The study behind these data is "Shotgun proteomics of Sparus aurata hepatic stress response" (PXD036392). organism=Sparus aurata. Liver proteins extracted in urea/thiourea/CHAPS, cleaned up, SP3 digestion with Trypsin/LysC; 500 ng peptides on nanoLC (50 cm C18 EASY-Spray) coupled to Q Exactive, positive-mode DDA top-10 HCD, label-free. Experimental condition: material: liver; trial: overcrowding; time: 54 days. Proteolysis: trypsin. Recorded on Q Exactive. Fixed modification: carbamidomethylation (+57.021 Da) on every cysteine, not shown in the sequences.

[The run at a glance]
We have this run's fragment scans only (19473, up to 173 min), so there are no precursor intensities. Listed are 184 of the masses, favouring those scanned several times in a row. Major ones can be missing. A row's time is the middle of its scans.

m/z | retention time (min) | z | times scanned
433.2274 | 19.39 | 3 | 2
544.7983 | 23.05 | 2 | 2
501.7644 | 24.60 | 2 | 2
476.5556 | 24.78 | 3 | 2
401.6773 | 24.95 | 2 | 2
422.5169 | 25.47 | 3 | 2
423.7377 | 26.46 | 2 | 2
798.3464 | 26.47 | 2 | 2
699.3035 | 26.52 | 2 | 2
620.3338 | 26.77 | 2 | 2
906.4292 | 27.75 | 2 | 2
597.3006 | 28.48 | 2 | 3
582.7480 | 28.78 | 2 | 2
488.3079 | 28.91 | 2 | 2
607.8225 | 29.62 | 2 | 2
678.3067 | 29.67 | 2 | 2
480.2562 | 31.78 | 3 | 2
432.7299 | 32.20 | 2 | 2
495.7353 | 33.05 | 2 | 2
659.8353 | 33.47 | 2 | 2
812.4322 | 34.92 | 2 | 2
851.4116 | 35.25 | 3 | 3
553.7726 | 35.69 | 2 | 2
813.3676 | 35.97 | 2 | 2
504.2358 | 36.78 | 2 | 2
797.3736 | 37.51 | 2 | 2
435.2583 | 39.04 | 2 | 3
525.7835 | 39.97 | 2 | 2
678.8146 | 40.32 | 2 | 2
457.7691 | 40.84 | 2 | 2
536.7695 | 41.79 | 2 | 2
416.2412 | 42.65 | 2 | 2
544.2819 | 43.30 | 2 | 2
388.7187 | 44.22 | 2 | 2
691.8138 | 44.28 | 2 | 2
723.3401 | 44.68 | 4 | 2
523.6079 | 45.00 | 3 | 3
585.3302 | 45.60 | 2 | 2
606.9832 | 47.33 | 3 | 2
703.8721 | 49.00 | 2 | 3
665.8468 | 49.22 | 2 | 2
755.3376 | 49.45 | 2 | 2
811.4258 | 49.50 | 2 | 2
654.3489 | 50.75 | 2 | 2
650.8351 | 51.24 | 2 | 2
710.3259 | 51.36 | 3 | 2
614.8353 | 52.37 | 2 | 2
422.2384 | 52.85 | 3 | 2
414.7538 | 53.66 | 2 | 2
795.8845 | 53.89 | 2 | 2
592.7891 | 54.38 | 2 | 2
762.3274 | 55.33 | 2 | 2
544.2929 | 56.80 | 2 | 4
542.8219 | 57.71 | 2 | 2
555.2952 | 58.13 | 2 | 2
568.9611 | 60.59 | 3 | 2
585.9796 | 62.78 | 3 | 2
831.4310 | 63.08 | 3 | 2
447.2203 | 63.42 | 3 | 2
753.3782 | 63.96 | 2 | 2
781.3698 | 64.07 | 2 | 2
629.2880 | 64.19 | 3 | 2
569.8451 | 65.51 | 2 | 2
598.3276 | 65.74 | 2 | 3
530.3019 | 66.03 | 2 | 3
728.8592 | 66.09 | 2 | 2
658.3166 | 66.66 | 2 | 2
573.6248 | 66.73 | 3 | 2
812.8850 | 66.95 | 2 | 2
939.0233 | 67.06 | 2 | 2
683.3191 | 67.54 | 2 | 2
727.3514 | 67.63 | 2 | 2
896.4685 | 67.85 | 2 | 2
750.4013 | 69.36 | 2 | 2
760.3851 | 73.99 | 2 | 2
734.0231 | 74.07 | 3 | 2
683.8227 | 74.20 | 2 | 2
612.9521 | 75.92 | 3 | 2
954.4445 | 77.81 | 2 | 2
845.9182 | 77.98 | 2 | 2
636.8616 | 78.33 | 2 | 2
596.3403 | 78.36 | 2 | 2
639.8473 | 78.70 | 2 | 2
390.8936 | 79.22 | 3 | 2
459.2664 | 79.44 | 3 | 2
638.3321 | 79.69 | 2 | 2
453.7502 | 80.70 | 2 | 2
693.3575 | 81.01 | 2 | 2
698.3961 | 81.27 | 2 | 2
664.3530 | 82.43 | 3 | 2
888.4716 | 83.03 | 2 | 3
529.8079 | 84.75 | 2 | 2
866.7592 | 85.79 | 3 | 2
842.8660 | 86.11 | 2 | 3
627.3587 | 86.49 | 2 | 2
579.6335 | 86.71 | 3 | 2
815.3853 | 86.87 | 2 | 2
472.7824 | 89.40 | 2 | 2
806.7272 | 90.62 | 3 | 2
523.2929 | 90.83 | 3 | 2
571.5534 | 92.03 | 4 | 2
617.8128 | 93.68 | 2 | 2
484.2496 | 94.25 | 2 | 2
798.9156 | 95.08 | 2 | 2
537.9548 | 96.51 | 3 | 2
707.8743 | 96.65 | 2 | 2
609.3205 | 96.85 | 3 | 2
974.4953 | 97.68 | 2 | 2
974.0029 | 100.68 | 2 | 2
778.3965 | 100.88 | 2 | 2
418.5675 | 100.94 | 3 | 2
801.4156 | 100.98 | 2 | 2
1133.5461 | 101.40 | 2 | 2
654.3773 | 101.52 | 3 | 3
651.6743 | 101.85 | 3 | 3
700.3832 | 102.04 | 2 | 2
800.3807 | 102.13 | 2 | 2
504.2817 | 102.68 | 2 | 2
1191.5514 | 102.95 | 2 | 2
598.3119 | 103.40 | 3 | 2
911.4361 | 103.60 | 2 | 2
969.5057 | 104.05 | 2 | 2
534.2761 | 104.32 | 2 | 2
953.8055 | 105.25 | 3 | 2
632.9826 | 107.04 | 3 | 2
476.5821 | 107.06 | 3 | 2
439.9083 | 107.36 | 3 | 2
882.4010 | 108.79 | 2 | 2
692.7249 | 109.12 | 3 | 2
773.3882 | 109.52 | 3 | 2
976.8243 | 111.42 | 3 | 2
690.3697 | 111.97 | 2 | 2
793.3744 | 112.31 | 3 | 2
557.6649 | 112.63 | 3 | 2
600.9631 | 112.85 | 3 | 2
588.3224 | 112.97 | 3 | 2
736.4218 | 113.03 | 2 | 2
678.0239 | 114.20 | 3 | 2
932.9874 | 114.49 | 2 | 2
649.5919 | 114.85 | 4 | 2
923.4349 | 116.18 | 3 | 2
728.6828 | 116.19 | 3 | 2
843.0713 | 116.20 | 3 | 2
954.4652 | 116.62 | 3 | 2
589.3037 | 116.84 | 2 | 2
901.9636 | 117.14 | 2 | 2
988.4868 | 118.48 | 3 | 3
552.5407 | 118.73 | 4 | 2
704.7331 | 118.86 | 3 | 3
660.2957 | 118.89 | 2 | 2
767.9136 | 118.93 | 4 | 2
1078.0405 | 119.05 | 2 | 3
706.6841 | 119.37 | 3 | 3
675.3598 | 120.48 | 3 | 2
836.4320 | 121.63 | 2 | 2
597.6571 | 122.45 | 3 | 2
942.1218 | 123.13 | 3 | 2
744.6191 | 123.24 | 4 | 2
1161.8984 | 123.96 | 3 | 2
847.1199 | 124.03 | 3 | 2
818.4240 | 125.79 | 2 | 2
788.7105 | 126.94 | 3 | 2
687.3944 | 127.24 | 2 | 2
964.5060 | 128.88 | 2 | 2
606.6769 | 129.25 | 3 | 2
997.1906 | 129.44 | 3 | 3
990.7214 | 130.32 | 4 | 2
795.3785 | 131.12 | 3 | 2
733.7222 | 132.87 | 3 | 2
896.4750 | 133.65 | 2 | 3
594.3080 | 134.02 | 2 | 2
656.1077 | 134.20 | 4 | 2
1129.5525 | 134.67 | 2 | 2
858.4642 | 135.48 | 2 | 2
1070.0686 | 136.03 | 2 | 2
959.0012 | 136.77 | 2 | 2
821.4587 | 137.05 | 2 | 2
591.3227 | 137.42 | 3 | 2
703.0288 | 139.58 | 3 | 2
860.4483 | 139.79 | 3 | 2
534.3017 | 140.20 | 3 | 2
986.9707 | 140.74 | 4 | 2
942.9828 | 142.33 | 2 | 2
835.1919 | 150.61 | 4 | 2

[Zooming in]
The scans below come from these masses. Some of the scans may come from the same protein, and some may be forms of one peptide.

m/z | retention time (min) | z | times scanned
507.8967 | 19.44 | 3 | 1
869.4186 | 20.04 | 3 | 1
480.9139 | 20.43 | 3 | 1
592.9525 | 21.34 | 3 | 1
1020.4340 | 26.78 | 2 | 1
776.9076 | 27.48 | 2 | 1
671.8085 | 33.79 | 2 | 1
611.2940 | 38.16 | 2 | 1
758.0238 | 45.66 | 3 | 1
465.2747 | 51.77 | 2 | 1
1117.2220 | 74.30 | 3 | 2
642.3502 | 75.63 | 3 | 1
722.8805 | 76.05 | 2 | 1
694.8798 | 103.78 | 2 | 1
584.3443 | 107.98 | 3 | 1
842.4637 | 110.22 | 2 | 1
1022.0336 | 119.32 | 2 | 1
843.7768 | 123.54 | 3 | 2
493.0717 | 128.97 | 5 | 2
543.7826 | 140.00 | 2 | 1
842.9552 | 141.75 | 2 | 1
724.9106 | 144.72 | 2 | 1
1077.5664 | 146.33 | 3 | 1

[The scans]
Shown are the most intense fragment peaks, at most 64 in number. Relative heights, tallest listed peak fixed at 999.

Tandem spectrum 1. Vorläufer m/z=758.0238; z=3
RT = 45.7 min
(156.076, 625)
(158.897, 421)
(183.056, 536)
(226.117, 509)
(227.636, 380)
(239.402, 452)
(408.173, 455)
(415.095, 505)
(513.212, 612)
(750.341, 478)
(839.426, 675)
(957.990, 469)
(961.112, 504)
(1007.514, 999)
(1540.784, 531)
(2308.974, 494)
Proposed sequence: KVAQPADEPAPAGPVSDEPMEH
Chance of being right: 0.60
Competing matches: none in contention
Peak annotations:
* 156.076 = y1
* 513.212 = y4
* 839.426 = b8
* 1007.514 = b10
* 226.117 = int PAG

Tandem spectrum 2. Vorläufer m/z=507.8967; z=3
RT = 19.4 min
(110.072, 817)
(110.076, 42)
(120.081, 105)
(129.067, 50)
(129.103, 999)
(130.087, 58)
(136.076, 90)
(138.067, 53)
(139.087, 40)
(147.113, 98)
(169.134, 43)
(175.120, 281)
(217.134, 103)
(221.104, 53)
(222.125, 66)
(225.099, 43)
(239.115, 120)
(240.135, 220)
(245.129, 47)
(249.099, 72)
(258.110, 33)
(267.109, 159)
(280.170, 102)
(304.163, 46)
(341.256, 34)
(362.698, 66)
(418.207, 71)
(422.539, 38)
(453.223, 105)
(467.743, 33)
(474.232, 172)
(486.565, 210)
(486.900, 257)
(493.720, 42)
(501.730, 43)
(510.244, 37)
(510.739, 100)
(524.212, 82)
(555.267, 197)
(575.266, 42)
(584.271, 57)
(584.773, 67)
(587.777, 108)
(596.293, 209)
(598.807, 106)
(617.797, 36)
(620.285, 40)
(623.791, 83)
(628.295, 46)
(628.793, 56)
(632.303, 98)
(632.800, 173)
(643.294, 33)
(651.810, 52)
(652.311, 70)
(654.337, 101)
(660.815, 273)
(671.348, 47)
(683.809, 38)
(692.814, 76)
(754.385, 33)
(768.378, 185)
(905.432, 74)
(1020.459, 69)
Proposed sequence: HEQEYM(ox)EVRER
Chance of being right: 0.99
Competing matches: none in contention
Peak annotations:
* 175.120 = y1
* 304.163 = y2
* 280.170 = y4(2+)
* 418.207 = y6(2+)
* 628.295 = y9(2+)
* 692.814 = y10(2+)
* 267.109 = b2
* 524.212 = b4
* 222.125 = y3-NH3(2+)
* 671.348 = y5-NH3
* 596.293 = y9-CH4SO(2+)
* 660.815 = y10-CH4SO(2+)
* 683.809 = y10-H2O(2+)
* 249.099 = b2-H2O
* 239.115 = a2
* 486.565 = p-CH4SO(3+)
* 110.072 = Imm-H
* 136.076 = Imm-Y
* 486.900 = p-CH4SO(3+)+i
* 628.793 = y9(2+)+i

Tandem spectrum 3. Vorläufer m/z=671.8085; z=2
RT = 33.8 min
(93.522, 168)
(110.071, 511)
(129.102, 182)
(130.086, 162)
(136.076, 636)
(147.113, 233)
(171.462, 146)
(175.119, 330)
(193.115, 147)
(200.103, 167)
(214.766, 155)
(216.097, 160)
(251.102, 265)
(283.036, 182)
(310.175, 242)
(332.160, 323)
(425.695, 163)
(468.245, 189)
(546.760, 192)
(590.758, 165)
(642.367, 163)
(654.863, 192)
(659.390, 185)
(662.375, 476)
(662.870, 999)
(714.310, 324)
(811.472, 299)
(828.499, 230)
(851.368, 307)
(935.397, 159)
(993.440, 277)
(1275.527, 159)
Proposed sequence: YSVAAHMDGTYK
Chance of being right: 0.99
Competing matches: none in contention
Peak annotations:
* 147.113 = y1
* 310.175 = y2
* 468.245 = y4
* 714.310 = y6
* 851.368 = y7
* 993.440 = y9
* 546.760 = y10(2+)
* 251.102 = b2
* 129.102 = y1-H2O
* 130.086 = y1-NH3
* 332.160 = b3-H2O
* 110.071 = Imm-H
* 136.076 = Imm-Y

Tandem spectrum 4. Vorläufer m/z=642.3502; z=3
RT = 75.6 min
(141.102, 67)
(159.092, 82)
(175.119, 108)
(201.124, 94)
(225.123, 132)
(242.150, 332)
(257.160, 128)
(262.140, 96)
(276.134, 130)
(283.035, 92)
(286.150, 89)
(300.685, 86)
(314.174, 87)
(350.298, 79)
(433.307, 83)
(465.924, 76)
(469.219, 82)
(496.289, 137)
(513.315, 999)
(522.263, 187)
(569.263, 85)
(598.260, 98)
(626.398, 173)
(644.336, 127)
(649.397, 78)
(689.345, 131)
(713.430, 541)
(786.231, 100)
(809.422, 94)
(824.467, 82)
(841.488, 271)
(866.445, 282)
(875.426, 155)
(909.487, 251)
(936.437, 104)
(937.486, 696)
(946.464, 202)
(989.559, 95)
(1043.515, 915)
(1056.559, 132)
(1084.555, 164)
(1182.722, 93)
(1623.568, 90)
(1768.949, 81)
Proposed sequence: LGGPRGEAAGAFQSIPLQR
Chance of being right: 0.90
Competing matches: none in contention
Peak annotations:
* 175.119 = y1
* 513.315 = y4
* 257.160 = y4(2+)
* 626.398 = y5
* 713.430 = y6
* 841.488 = y7
* 809.422 = b9
* 866.445 = b10
* 937.486 = b11
* 1084.555 = b12
* 286.150 = y2-NH3
* 496.289 = y4-NH3
* 824.467 = y7-NH3
* 909.487 = a11
* 1056.559 = a12
* 201.124 = int SI
* 242.150 = int LQ
* 276.134 = int FQ

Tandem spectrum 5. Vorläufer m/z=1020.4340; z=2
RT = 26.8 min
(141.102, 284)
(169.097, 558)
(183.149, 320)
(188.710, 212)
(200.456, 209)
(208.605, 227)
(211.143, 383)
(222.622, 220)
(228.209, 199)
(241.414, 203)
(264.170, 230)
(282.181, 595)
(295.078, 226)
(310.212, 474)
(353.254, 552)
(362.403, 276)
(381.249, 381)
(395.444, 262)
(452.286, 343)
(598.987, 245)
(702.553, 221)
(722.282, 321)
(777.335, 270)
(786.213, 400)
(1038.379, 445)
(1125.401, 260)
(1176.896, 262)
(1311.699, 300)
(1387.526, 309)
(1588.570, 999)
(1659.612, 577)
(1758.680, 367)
Proposed sequence: APLVASDSSSSGGSDSEEDDK
Chance of being right: 0.90
Competing matches: none in contention
Peak annotations:
* 722.282 = y6
* 1038.379 = y10
* 1588.570 = y16
* 1659.612 = y17
* 1758.680 = y18
* 169.097 = b2
* 282.181 = b3
* 381.249 = b4
* 452.286 = b5
* 264.170 = b3-H2O
* 141.102 = a2
* 353.254 = a4
* 183.149 = int PL-CO
* 211.143 = int PL
* 310.212 = int PLV

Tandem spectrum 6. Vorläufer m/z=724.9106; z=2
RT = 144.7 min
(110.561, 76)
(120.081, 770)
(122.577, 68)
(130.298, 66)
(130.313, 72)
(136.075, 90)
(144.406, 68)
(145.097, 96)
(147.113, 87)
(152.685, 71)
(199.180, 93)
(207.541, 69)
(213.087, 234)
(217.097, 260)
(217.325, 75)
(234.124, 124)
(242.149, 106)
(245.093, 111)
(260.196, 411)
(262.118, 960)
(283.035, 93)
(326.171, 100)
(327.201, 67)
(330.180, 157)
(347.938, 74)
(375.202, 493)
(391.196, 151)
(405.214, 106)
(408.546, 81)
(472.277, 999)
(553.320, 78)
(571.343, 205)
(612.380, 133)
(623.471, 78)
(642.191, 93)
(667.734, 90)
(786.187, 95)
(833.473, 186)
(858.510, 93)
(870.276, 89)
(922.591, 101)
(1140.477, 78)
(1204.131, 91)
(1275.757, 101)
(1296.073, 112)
Proposed sequence: FNLLQYVVPDIK
Chance of being right: 0.99
Competing matches: none in contention
Peak annotations:
* 147.113 = y1
* 260.196 = y2
* 472.277 = y4
* 571.343 = y5
* 833.473 = y7
* 262.118 = b2
* 375.202 = b3
* 245.093 = b2-NH3
* 234.124 = a2
* 213.087 = int PD
* 242.149 = int LQ
* 326.171 = int PDI
* 391.196 = int QYV
* 405.214 = int LQY
* 120.081 = Imm-F
* 136.075 = Imm-Y

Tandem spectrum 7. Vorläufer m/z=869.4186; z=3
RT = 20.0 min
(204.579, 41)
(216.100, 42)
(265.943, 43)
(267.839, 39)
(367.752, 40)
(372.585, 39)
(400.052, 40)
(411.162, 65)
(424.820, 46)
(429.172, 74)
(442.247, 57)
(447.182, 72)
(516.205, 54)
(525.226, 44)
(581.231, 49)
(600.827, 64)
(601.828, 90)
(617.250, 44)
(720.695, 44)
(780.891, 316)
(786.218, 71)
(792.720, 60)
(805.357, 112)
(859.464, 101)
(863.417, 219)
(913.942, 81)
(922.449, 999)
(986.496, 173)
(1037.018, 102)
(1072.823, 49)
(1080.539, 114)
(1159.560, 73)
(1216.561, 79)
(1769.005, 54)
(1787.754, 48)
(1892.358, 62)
Proposed sequence: GSSGGTSTKPADSGSEAGGRPATSTLNR
Chance of being right: 0.90
Competing matches: none in contention
Peak annotations:
* 859.464 = y8
* 600.827 = y12(2+)
* 780.891 = y16(2+)
* 922.449 = y19(2+)
* 986.496 = y20(2+)
* 1037.018 = y21(2+)
* 1080.539 = y22(2+)
* 447.182 = b6
* 1159.560 = b26(2+)
* 1216.561 = b27(2+)
* 913.942 = y19-NH3(2+)
* 429.172 = b6-H2O
* 516.205 = b7-H2O
* 617.250 = b8-H2O
* 863.417 = p-H2O(3+)
* 216.100 = int GGT

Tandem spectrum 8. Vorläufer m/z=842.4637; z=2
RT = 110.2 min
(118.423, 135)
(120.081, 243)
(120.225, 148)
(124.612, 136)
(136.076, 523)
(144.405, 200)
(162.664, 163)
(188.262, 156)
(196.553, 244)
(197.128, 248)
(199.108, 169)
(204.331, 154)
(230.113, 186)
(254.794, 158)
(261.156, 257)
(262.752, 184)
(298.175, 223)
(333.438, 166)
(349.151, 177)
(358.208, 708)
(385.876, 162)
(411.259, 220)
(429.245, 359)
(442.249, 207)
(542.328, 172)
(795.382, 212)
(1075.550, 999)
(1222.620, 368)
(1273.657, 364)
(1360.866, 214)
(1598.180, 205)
Proposed sequence: TPVLDFNNQLLAPGGK
Chance of being right: 0.90
Competing matches: none in contention
Peak annotations:
* 261.156 = y3
* 358.208 = y4
* 429.245 = y5
* 542.328 = y6
* 1273.657 = y12
* 199.108 = b2
* 298.175 = b3
* 411.259 = b4
* 120.081 = Imm-F

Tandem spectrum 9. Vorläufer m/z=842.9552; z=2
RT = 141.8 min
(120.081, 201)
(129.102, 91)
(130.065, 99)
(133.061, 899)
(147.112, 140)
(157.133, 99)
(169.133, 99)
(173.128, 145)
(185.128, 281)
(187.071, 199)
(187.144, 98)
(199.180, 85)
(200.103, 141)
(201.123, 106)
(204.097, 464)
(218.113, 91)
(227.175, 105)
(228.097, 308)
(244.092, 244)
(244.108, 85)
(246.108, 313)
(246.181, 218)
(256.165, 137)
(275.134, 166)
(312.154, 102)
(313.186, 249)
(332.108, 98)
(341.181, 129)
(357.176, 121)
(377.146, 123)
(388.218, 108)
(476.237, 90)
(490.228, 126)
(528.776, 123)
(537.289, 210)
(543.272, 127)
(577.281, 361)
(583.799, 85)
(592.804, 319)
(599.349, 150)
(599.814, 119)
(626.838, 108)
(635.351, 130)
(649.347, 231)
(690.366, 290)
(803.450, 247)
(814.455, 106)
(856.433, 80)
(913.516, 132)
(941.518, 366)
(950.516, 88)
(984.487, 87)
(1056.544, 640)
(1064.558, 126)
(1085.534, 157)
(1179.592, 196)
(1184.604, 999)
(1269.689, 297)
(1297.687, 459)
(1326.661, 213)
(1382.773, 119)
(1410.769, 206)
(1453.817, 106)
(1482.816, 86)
Proposed sequence: VTELRGWVDQILAAN
Chance of being right: 0.99
Competing matches: none in contention
Peak annotations:
* 133.061 = y1
* 204.097 = y2
* 275.134 = y3
* 388.218 = y4
* 201.123 = b2
* 599.349 = b5
* 941.518 = b8
* 1056.544 = b9
* 528.776 = b9(2+)
* 1184.604 = b10
* 592.804 = b10(2+)
* 1297.687 = b11
* 649.347 = b11(2+)
* 1410.769 = b12
* 187.071 = y2-NH3
* 312.154 = b3-H2O
* 583.799 = b10-H2O(2+)
* 173.128 = a2
* 1269.689 = a11
* 1382.773 = a12
* 157.133 = int LA-CO
* 185.128 = int LA
* 199.180 = int IL-CO
* 227.175 = int IL
* 244.092 = int DQ
* 244.108 = int GW
* 256.165 = int LAA
* 357.176 = int DQI
Probable second peptide in the scan: SGTIFDNFLITDDVK/2 at m/z 842.93, with y1 147.112, b3 246.108, y2 246.181, y4 476.237, y5 577.281, y6 690.366, y7 803.450, y8 950.516, y9 1064.558, y10 1179.592, y11 1326.661

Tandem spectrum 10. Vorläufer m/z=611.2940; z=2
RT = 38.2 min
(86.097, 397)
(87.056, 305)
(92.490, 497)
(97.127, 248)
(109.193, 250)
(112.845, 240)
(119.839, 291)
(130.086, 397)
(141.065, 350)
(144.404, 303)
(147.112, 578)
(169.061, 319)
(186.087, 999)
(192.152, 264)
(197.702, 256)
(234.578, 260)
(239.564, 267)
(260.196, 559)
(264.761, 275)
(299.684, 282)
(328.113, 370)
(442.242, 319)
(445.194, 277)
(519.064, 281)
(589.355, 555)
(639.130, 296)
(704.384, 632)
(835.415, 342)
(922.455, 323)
Proposed sequence: ANNSMDTEVLK
Chance of being right: 0.99
Competing matches: none in contention
Peak annotations:
* 147.112 = y1
* 260.196 = y2
* 589.355 = y5
* 704.384 = y6
* 835.415 = y7
* 922.455 = y8
* 186.087 = b2
* 130.086 = y1-NH3
* 169.061 = b2-NH3
* 445.194 = int DTEV
* 86.097 = Imm-L/I
* 87.056 = Imm-N

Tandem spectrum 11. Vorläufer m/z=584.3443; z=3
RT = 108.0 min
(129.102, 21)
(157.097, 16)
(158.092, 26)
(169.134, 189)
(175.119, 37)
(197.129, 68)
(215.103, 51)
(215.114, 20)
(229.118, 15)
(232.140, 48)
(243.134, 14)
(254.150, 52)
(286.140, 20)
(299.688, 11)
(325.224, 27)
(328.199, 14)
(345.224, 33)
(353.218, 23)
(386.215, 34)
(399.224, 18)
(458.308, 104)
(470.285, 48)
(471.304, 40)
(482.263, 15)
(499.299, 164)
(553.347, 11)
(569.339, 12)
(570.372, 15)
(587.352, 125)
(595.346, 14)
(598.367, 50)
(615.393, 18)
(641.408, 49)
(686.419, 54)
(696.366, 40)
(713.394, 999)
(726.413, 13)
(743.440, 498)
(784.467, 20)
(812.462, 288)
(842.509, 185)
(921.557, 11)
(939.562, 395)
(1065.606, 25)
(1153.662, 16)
Proposed sequence: RTGAIVDVPVGVELLGR
Chance of being right: 0.99
Competing matches: none in contention
Peak annotations:
* 175.119 = y1
* 232.140 = y2
* 345.224 = y3
* 458.308 = y4
* 587.352 = y5
* 686.419 = y6
* 743.440 = y7
* 842.509 = y8
* 939.562 = y9
* 470.285 = y9(2+)
* 1153.662 = y11
* 158.092 = b3(2+)
* 386.215 = b4
* 499.299 = b5
* 598.367 = b6
* 299.688 = b6(2+)
* 713.394 = b7
* 812.462 = b8
* 1065.606 = b11
* 215.114 = y2-NH3
* 328.199 = y3-NH3
* 569.339 = y5-H2O
* 726.413 = y7-NH3
* 921.557 = y9-H2O
* 696.366 = b7-NH3
* 471.304 = a5
* 570.372 = a6
* 784.467 = a8
* 129.102 = int VG-CO
* 157.097 = int VG
* 169.134 = int VP-CO
* 197.129 = int VP
* 215.103 = int VD
* 229.118 = int VE
* 243.134 = int EL
* 254.150 = int PVG
* 286.140 = int GVE
* 353.218 = int VPVG
* 399.224 = int AIVD
* 482.263 = int PVGVE
* 595.346 = int PVGVEL

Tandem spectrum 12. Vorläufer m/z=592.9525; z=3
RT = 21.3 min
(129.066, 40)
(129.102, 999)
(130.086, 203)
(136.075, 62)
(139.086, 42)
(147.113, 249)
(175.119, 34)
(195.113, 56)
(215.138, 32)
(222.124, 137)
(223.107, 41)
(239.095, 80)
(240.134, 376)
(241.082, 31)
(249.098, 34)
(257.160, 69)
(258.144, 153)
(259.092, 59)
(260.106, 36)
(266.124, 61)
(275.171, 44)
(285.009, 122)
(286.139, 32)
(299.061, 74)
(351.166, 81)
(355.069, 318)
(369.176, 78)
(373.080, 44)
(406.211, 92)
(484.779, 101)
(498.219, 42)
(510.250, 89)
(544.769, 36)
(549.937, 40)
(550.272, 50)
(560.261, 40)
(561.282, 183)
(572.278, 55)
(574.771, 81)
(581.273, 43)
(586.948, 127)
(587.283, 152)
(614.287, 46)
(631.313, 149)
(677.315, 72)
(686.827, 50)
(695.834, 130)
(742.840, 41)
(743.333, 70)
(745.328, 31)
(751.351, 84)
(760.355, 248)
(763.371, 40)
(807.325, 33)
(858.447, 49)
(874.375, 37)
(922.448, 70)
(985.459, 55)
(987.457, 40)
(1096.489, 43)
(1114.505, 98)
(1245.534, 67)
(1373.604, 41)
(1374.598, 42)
Proposed sequence: EKEELEQREAEMQK
Chance of being right: 0.99
Competing matches: none in contention
Peak annotations:
* 147.113 = y1
* 275.171 = y2
* 406.211 = y3
* 510.250 = y8(2+)
* 574.771 = y9(2+)
* 631.313 = y10(2+)
* 695.834 = y11(2+)
* 760.355 = y12(2+)
* 549.937 = y13(3+)
* 258.144 = b2
* 129.102 = y1-H2O
* 130.086 = y1-NH3
* 257.160 = y2-H2O
* 686.827 = y11-H2O(2+)
* 751.351 = y12-H2O(2+)
* 240.134 = b2-H2O
* 369.176 = b3-H2O
* 498.219 = b4-H2O
* 677.315 = b11-H2O(2+)
* 742.840 = b12-H2O(2+)
* 743.333 = b12-NH3(2+)
* 586.948 = p-H2O(3+)
* 241.082 = int EE-H2O
* 259.092 = int EE
* 260.106 = int MQ
* 550.272 = y13(3+)+i
* 587.283 = p-H2O(3+)+i

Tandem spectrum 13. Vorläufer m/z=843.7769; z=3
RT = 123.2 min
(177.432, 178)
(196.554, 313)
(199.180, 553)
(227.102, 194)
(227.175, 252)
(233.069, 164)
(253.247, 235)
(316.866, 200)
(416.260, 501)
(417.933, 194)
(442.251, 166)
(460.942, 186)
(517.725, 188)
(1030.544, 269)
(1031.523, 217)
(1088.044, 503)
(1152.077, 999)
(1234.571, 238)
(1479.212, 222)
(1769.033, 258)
Proposed sequence: ILGADTSADLEETGRVLSIGDGIAR
Chance of being right: 0.60
Competing matches: none in contention
Peak annotations:
* 416.260 = y4
* 1030.544 = y20(2+)
* 1088.044 = y21(2+)
* 1152.077 = y23(2+)
* 227.175 = b2
* 442.251 = y9-H2O(2+)
* 199.180 = a2

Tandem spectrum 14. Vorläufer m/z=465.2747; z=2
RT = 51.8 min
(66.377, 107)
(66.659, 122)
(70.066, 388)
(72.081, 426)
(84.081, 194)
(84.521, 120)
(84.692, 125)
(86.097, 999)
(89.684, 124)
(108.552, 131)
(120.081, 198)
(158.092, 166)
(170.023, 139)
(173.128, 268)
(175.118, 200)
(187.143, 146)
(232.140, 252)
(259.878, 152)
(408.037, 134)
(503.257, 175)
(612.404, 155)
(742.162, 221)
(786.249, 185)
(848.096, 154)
Proposed sequence: VTLIVGDGR
Chance of being right: 0.90
Competing matches: none in contention
Peak annotations:
* 175.118 = y1
* 232.140 = y2
* 503.257 = y5
* 158.092 = y1-NH3
* 173.128 = a2
* 72.081 = Imm-V
* 86.097 = Imm-L/I

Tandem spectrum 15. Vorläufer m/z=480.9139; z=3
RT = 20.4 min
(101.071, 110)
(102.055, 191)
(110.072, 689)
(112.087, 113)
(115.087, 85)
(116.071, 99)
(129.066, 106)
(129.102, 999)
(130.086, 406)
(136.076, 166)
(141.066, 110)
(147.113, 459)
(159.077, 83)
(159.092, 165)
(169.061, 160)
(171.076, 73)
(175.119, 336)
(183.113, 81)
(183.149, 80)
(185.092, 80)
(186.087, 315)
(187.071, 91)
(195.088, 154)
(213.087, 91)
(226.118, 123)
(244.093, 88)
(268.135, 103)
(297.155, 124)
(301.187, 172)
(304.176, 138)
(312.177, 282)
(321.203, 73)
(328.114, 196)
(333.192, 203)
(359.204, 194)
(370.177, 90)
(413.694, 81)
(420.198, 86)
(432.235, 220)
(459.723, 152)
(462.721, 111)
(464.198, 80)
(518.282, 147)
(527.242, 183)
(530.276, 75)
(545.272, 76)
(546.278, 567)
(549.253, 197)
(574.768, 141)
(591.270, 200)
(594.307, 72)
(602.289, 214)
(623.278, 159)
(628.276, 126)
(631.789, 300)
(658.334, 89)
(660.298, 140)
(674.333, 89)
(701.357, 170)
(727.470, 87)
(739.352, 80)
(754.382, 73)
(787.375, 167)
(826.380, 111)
Proposed sequence: ERIMQEHEQIK
Chance of being right: 0.99
Competing matches: none in contention
Peak annotations:
* 147.113 = y1
* 530.276 = b4
* 658.334 = b5
* 787.375 = b6
* 462.721 = b7(2+)
* 527.242 = b8(2+)
* 591.270 = b9(2+)
* 129.102 = y1-H2O
* 130.086 = y1-NH3
* 102.055 = a1
* 101.071 = Imm-Q
* 110.072 = Imm-H
* 112.087 = Imm-R-NH3

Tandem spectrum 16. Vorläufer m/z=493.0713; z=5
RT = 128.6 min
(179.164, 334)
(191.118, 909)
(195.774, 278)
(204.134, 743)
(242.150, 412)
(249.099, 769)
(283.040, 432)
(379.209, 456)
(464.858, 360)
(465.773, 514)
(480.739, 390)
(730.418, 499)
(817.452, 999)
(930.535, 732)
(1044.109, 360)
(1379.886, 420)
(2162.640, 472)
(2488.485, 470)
Proposed sequence: AFLQHILSQHQDLLSAIRADGK
Chance of being right: 0.60
Competing matches: none in contention
Peak annotations:
* 204.134 = y2
* 730.418 = y7
* 817.452 = y8
* 930.535 = y9
* 465.773 = y9(2+)
* 191.118 = a2
* 242.150 = int LQ
* 379.209 = int LQH

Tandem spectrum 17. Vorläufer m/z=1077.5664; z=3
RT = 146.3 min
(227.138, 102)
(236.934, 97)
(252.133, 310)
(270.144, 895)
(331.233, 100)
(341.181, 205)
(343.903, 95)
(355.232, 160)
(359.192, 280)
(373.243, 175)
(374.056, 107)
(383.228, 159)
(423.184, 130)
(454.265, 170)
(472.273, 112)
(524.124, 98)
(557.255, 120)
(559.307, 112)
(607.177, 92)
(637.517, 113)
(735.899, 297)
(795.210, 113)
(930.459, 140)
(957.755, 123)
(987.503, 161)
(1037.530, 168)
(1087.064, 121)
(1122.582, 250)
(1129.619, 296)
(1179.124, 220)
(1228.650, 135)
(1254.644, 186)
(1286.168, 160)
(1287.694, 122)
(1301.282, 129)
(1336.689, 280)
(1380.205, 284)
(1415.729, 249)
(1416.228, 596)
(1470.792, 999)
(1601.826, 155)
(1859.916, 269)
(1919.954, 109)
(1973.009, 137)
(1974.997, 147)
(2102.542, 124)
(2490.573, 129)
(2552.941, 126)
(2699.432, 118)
Proposed sequence: LSSIASTDVLATVLEEMPPFPERESSILAK
Chance of being right: 0.90
Competing matches: none in contention
Peak annotations:
* 331.233 = y3
* 1129.619 = y10
* 1470.792 = y13
* 735.899 = y13(2+)
* 1601.826 = y14
* 1859.916 = y16
* 930.459 = y16(2+)
* 1973.009 = y17
* 1087.064 = y19(2+)
* 1122.582 = y20(2+)
* 1179.124 = y21(2+)
* 1228.650 = y22(2+)
* 1286.168 = y23(2+)
* 1336.689 = y24(2+)
* 1380.205 = y25(2+)
* 1415.729 = y26(2+)
* 472.273 = b5
* 559.307 = b6
* 270.144 = b3-H2O
* 383.228 = b4-H2O
* 454.265 = b5-H2O
* 359.192 = int SSIA
* 1416.228 = y26(2+)+i

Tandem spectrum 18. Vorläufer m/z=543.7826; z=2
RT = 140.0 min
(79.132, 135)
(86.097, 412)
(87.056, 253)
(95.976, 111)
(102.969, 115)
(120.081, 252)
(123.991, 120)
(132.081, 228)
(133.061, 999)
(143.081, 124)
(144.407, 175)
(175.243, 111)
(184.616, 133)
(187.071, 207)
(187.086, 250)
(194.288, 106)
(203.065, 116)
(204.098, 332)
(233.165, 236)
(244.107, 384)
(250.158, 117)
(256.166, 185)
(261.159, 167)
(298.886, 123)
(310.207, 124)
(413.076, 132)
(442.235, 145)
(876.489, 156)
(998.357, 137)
Proposed sequence: GWVDQILAAN
Chance of being right: 0.90
Competing matches: none in contention
Peak annotations:
* 133.061 = y1
* 204.098 = y2
* 244.107 = b2
* 187.071 = y2-NH3
* 256.166 = int LAA
* 86.097 = Imm-L/I
* 87.056 = Imm-N

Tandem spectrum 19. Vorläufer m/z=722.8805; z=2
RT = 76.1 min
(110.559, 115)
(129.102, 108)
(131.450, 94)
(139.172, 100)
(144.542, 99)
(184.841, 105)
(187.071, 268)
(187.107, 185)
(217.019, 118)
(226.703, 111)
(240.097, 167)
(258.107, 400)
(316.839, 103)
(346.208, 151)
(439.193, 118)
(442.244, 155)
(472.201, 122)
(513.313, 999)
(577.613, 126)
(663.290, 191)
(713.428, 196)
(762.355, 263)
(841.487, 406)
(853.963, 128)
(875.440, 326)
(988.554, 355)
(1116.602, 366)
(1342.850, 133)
Relative to scan 4, this peptide measures about 480.28 Da lighter. Shared peaks include that scan's y4, y6 and y7.
Proposed sequence: GEAAGAFQSIPLQR
Chance of being right: 0.99
Competing matches: none in contention
Peak annotations:
* 513.313 = y4
* 713.428 = y6
* 841.487 = y7
* 988.554 = y8
* 187.071 = b2
* 258.107 = b3
* 240.097 = b3-H2O
* 439.193 = b6-H2O

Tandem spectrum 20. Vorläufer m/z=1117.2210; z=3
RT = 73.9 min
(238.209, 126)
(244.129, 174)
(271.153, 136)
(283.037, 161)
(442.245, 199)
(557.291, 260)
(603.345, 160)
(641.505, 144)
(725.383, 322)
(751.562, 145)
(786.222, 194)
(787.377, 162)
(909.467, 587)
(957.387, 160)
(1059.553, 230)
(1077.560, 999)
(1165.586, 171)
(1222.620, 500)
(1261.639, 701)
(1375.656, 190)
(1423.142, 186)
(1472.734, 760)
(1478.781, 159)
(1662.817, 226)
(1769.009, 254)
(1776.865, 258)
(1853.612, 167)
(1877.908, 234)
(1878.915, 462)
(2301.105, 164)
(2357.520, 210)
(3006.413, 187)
Proposed sequence: VGSVIFGNREYPNSAANTPNPSPAPSPAPSPEK
Chance of being right: 0.90
Competing matches: none in contention
Peak annotations:
* 557.291 = y5
* 725.383 = y7
* 909.467 = y9
* 1077.560 = y11
* 1261.639 = y13
* 1472.734 = y15
* 244.129 = b3
* 603.345 = b6
* 1059.553 = b10
* 1222.620 = b11
* 1662.817 = b16
* 1776.865 = b17
* 1877.908 = b18
* 271.153 = int NR
* 1878.915 = b18+i

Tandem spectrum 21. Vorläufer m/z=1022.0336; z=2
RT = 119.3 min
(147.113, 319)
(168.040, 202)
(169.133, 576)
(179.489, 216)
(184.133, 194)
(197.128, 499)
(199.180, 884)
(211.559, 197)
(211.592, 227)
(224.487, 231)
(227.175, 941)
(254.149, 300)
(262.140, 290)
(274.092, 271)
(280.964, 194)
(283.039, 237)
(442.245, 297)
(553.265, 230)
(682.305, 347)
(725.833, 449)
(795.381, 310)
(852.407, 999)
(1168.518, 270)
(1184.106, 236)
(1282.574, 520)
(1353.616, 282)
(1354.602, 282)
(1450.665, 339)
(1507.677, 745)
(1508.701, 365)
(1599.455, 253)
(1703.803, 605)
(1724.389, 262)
Proposed sequence: LILPVGPAGGNQMLEQYDK
Chance of being right: 0.99
Competing matches: none in contention
Peak annotations:
* 147.113 = y1
* 262.140 = y2
* 553.265 = y4
* 682.305 = y5
* 795.381 = y6
* 1282.574 = y11
* 1353.616 = y12
* 1450.665 = y13
* 725.833 = y13(2+)
* 1507.677 = y14
* 1703.803 = y16
* 852.407 = y16(2+)
* 227.175 = b2
* 199.180 = a2
* 169.133 = int PV-CO
* 197.128 = int PV
* 254.149 = int PVG

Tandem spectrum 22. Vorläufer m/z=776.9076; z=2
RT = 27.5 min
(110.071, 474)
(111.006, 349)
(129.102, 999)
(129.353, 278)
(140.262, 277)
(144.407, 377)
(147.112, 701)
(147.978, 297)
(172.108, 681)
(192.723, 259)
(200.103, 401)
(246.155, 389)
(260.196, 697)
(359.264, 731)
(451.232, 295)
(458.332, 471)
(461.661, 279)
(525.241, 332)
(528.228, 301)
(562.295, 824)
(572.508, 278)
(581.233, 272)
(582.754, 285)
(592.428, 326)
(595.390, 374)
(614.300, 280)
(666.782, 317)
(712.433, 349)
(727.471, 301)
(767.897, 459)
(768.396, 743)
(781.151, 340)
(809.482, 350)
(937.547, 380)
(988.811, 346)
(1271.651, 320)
Proposed sequence: QASNSQQDVHVVLK
Chance of being right: 0.99
Competing matches: none in contention
Peak annotations:
* 147.112 = y1
* 260.196 = y2
* 359.264 = y3
* 458.332 = y4
* 595.390 = y5
* 809.482 = y7
* 937.547 = y8
* 200.103 = b2
* 129.102 = y1-H2O
* 172.108 = a2
* 767.897 = p-H2O(2+)
* 768.396 = p-NH3(2+)
* 451.232 = int DVHV
* 110.071 = Imm-H

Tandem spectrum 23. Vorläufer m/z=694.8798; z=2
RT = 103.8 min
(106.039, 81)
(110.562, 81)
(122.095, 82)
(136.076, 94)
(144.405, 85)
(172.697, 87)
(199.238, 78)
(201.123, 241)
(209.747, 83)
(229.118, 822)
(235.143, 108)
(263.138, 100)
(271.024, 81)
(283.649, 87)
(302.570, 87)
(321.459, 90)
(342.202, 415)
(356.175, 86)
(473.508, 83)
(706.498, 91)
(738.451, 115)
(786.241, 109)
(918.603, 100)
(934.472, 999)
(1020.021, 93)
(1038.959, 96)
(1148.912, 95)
Proposed sequence: DLLIPTYVANNR
Chance of being right: 0.90
Competing matches: none in contention
Peak annotations:
* 934.472 = y8
* 229.118 = b2
* 342.202 = b3
* 201.123 = a2
* 235.143 = int YV-CO
* 263.138 = int YV
* 136.076 = Imm-Y

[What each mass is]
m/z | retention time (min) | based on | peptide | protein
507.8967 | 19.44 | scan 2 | HEQEYM(ox)EVRER | TMED2
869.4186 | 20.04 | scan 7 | GSSGGTSTKPADSGSEAGGRPATSTLNR | EIF4G1
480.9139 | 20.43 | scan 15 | ERIMQEHEQIK | EIF3A
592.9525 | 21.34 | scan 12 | EKEELEQREAEMQK | EIF3A
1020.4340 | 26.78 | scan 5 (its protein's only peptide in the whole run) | APLVASDSSSSGGSDSEEDDK | PPP6R2 (rests on one peptide)
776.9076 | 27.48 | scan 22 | QASNSQQDVHVVLK | NSFL1C
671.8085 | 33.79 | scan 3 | YSVAAHMDGTYK | TMED2
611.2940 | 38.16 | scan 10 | ANNSMDTEVLK | AP2A1
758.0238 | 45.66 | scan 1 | KVAQPADEPAPAGPVSDEPMEH (uncertain) | PSMA1, if the peptide is right
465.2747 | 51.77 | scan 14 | VTLIVGDGR | PCMT1
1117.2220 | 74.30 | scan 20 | VGSVIFGNREYPNSAANTPNPSPAPSPAPSPEK | PLPBP
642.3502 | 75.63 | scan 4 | LGGPRGEAAGAFQSIPLQR | DECR2
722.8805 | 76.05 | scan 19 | GEAAGAFQSIPLQR | DECR2
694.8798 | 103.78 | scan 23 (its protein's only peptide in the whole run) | DLLIPTYVANNR | EBP (rests on one peptide)
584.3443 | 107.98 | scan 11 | RTGAIVDVPVGVELLGR | a variant or close relative of ATP5F1A
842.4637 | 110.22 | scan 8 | TPVLDFNNQLLAPGGK | EIF4G1
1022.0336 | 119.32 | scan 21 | LILPVGPAGGNQMLEQYDK | PCMT1
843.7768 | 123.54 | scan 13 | ILGADTSADLEETGRVLSIGDGIAR (uncertain) | ATP5F1A, if the peptide is right
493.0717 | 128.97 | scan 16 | AFLQHILSQHQDLLSAIRADGK (uncertain) | ATP5F1A, if the peptide is right
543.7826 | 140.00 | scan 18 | GWVDQILAAN | chymotrypsin (Q4QY74)
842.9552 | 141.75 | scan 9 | VTELRGWVDQILAAN | chymotrypsin (Q4QY74)
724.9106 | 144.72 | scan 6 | FNLLQYVVPDIK | EIF3A
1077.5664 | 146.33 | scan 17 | LSSIASTDVLATVLEEMPPFPERESSILAK | AP2A1

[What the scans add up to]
- Scans 2 and 3: 2 peptides of Transmembrane p24 trafficking protein 2 (TMED2, A0A671ULU0). These scans cover residues 80-91 and 146-156 of its 201 residues.
- Scans 4 and 19: 2 peptides of Peroxisomal 2,4-dienoyl-CoA reductase [(3E)-enoyl-CoA-producing] (DECR2, A0A671WMU6). These scans cover residues 227-245 of its 301 residues.
- Scans 6, 12 and 15: 3 peptides of Eukaryotic translation initiation factor 3 subunit A (EIF3A, A0A671XTV4). These scans cover residues 377-388, 590-603 and 622-632 of its 1231 residues.
- Scans 7 and 8: 2 peptides of Eukaryotic translation initiation factor 4 gamma 1 (EIF4G1, A0A671XZG8). These scans cover residues 1203-1218 and 1227-1254 of its 1745 residues.
- Scans 9 and 18: 2 peptides of chymotrypsin (Q4QY74). These scans cover residues 209-223 of its 223 residues.
- Scans 10 and 17: 2 peptides of AP-2 complex subunit alpha (AP2A1, A0A671YC99). These scans cover residues 586-615 and 901-911 of its 989 residues.
- Scans 14 and 21: 2 peptides of Protein-L-isoaspartate(D-aspartate) O-methyltransferase (PCMT1, A0A671V9N5). These scans cover residues 213-221 and 256-274 of its 305 residues.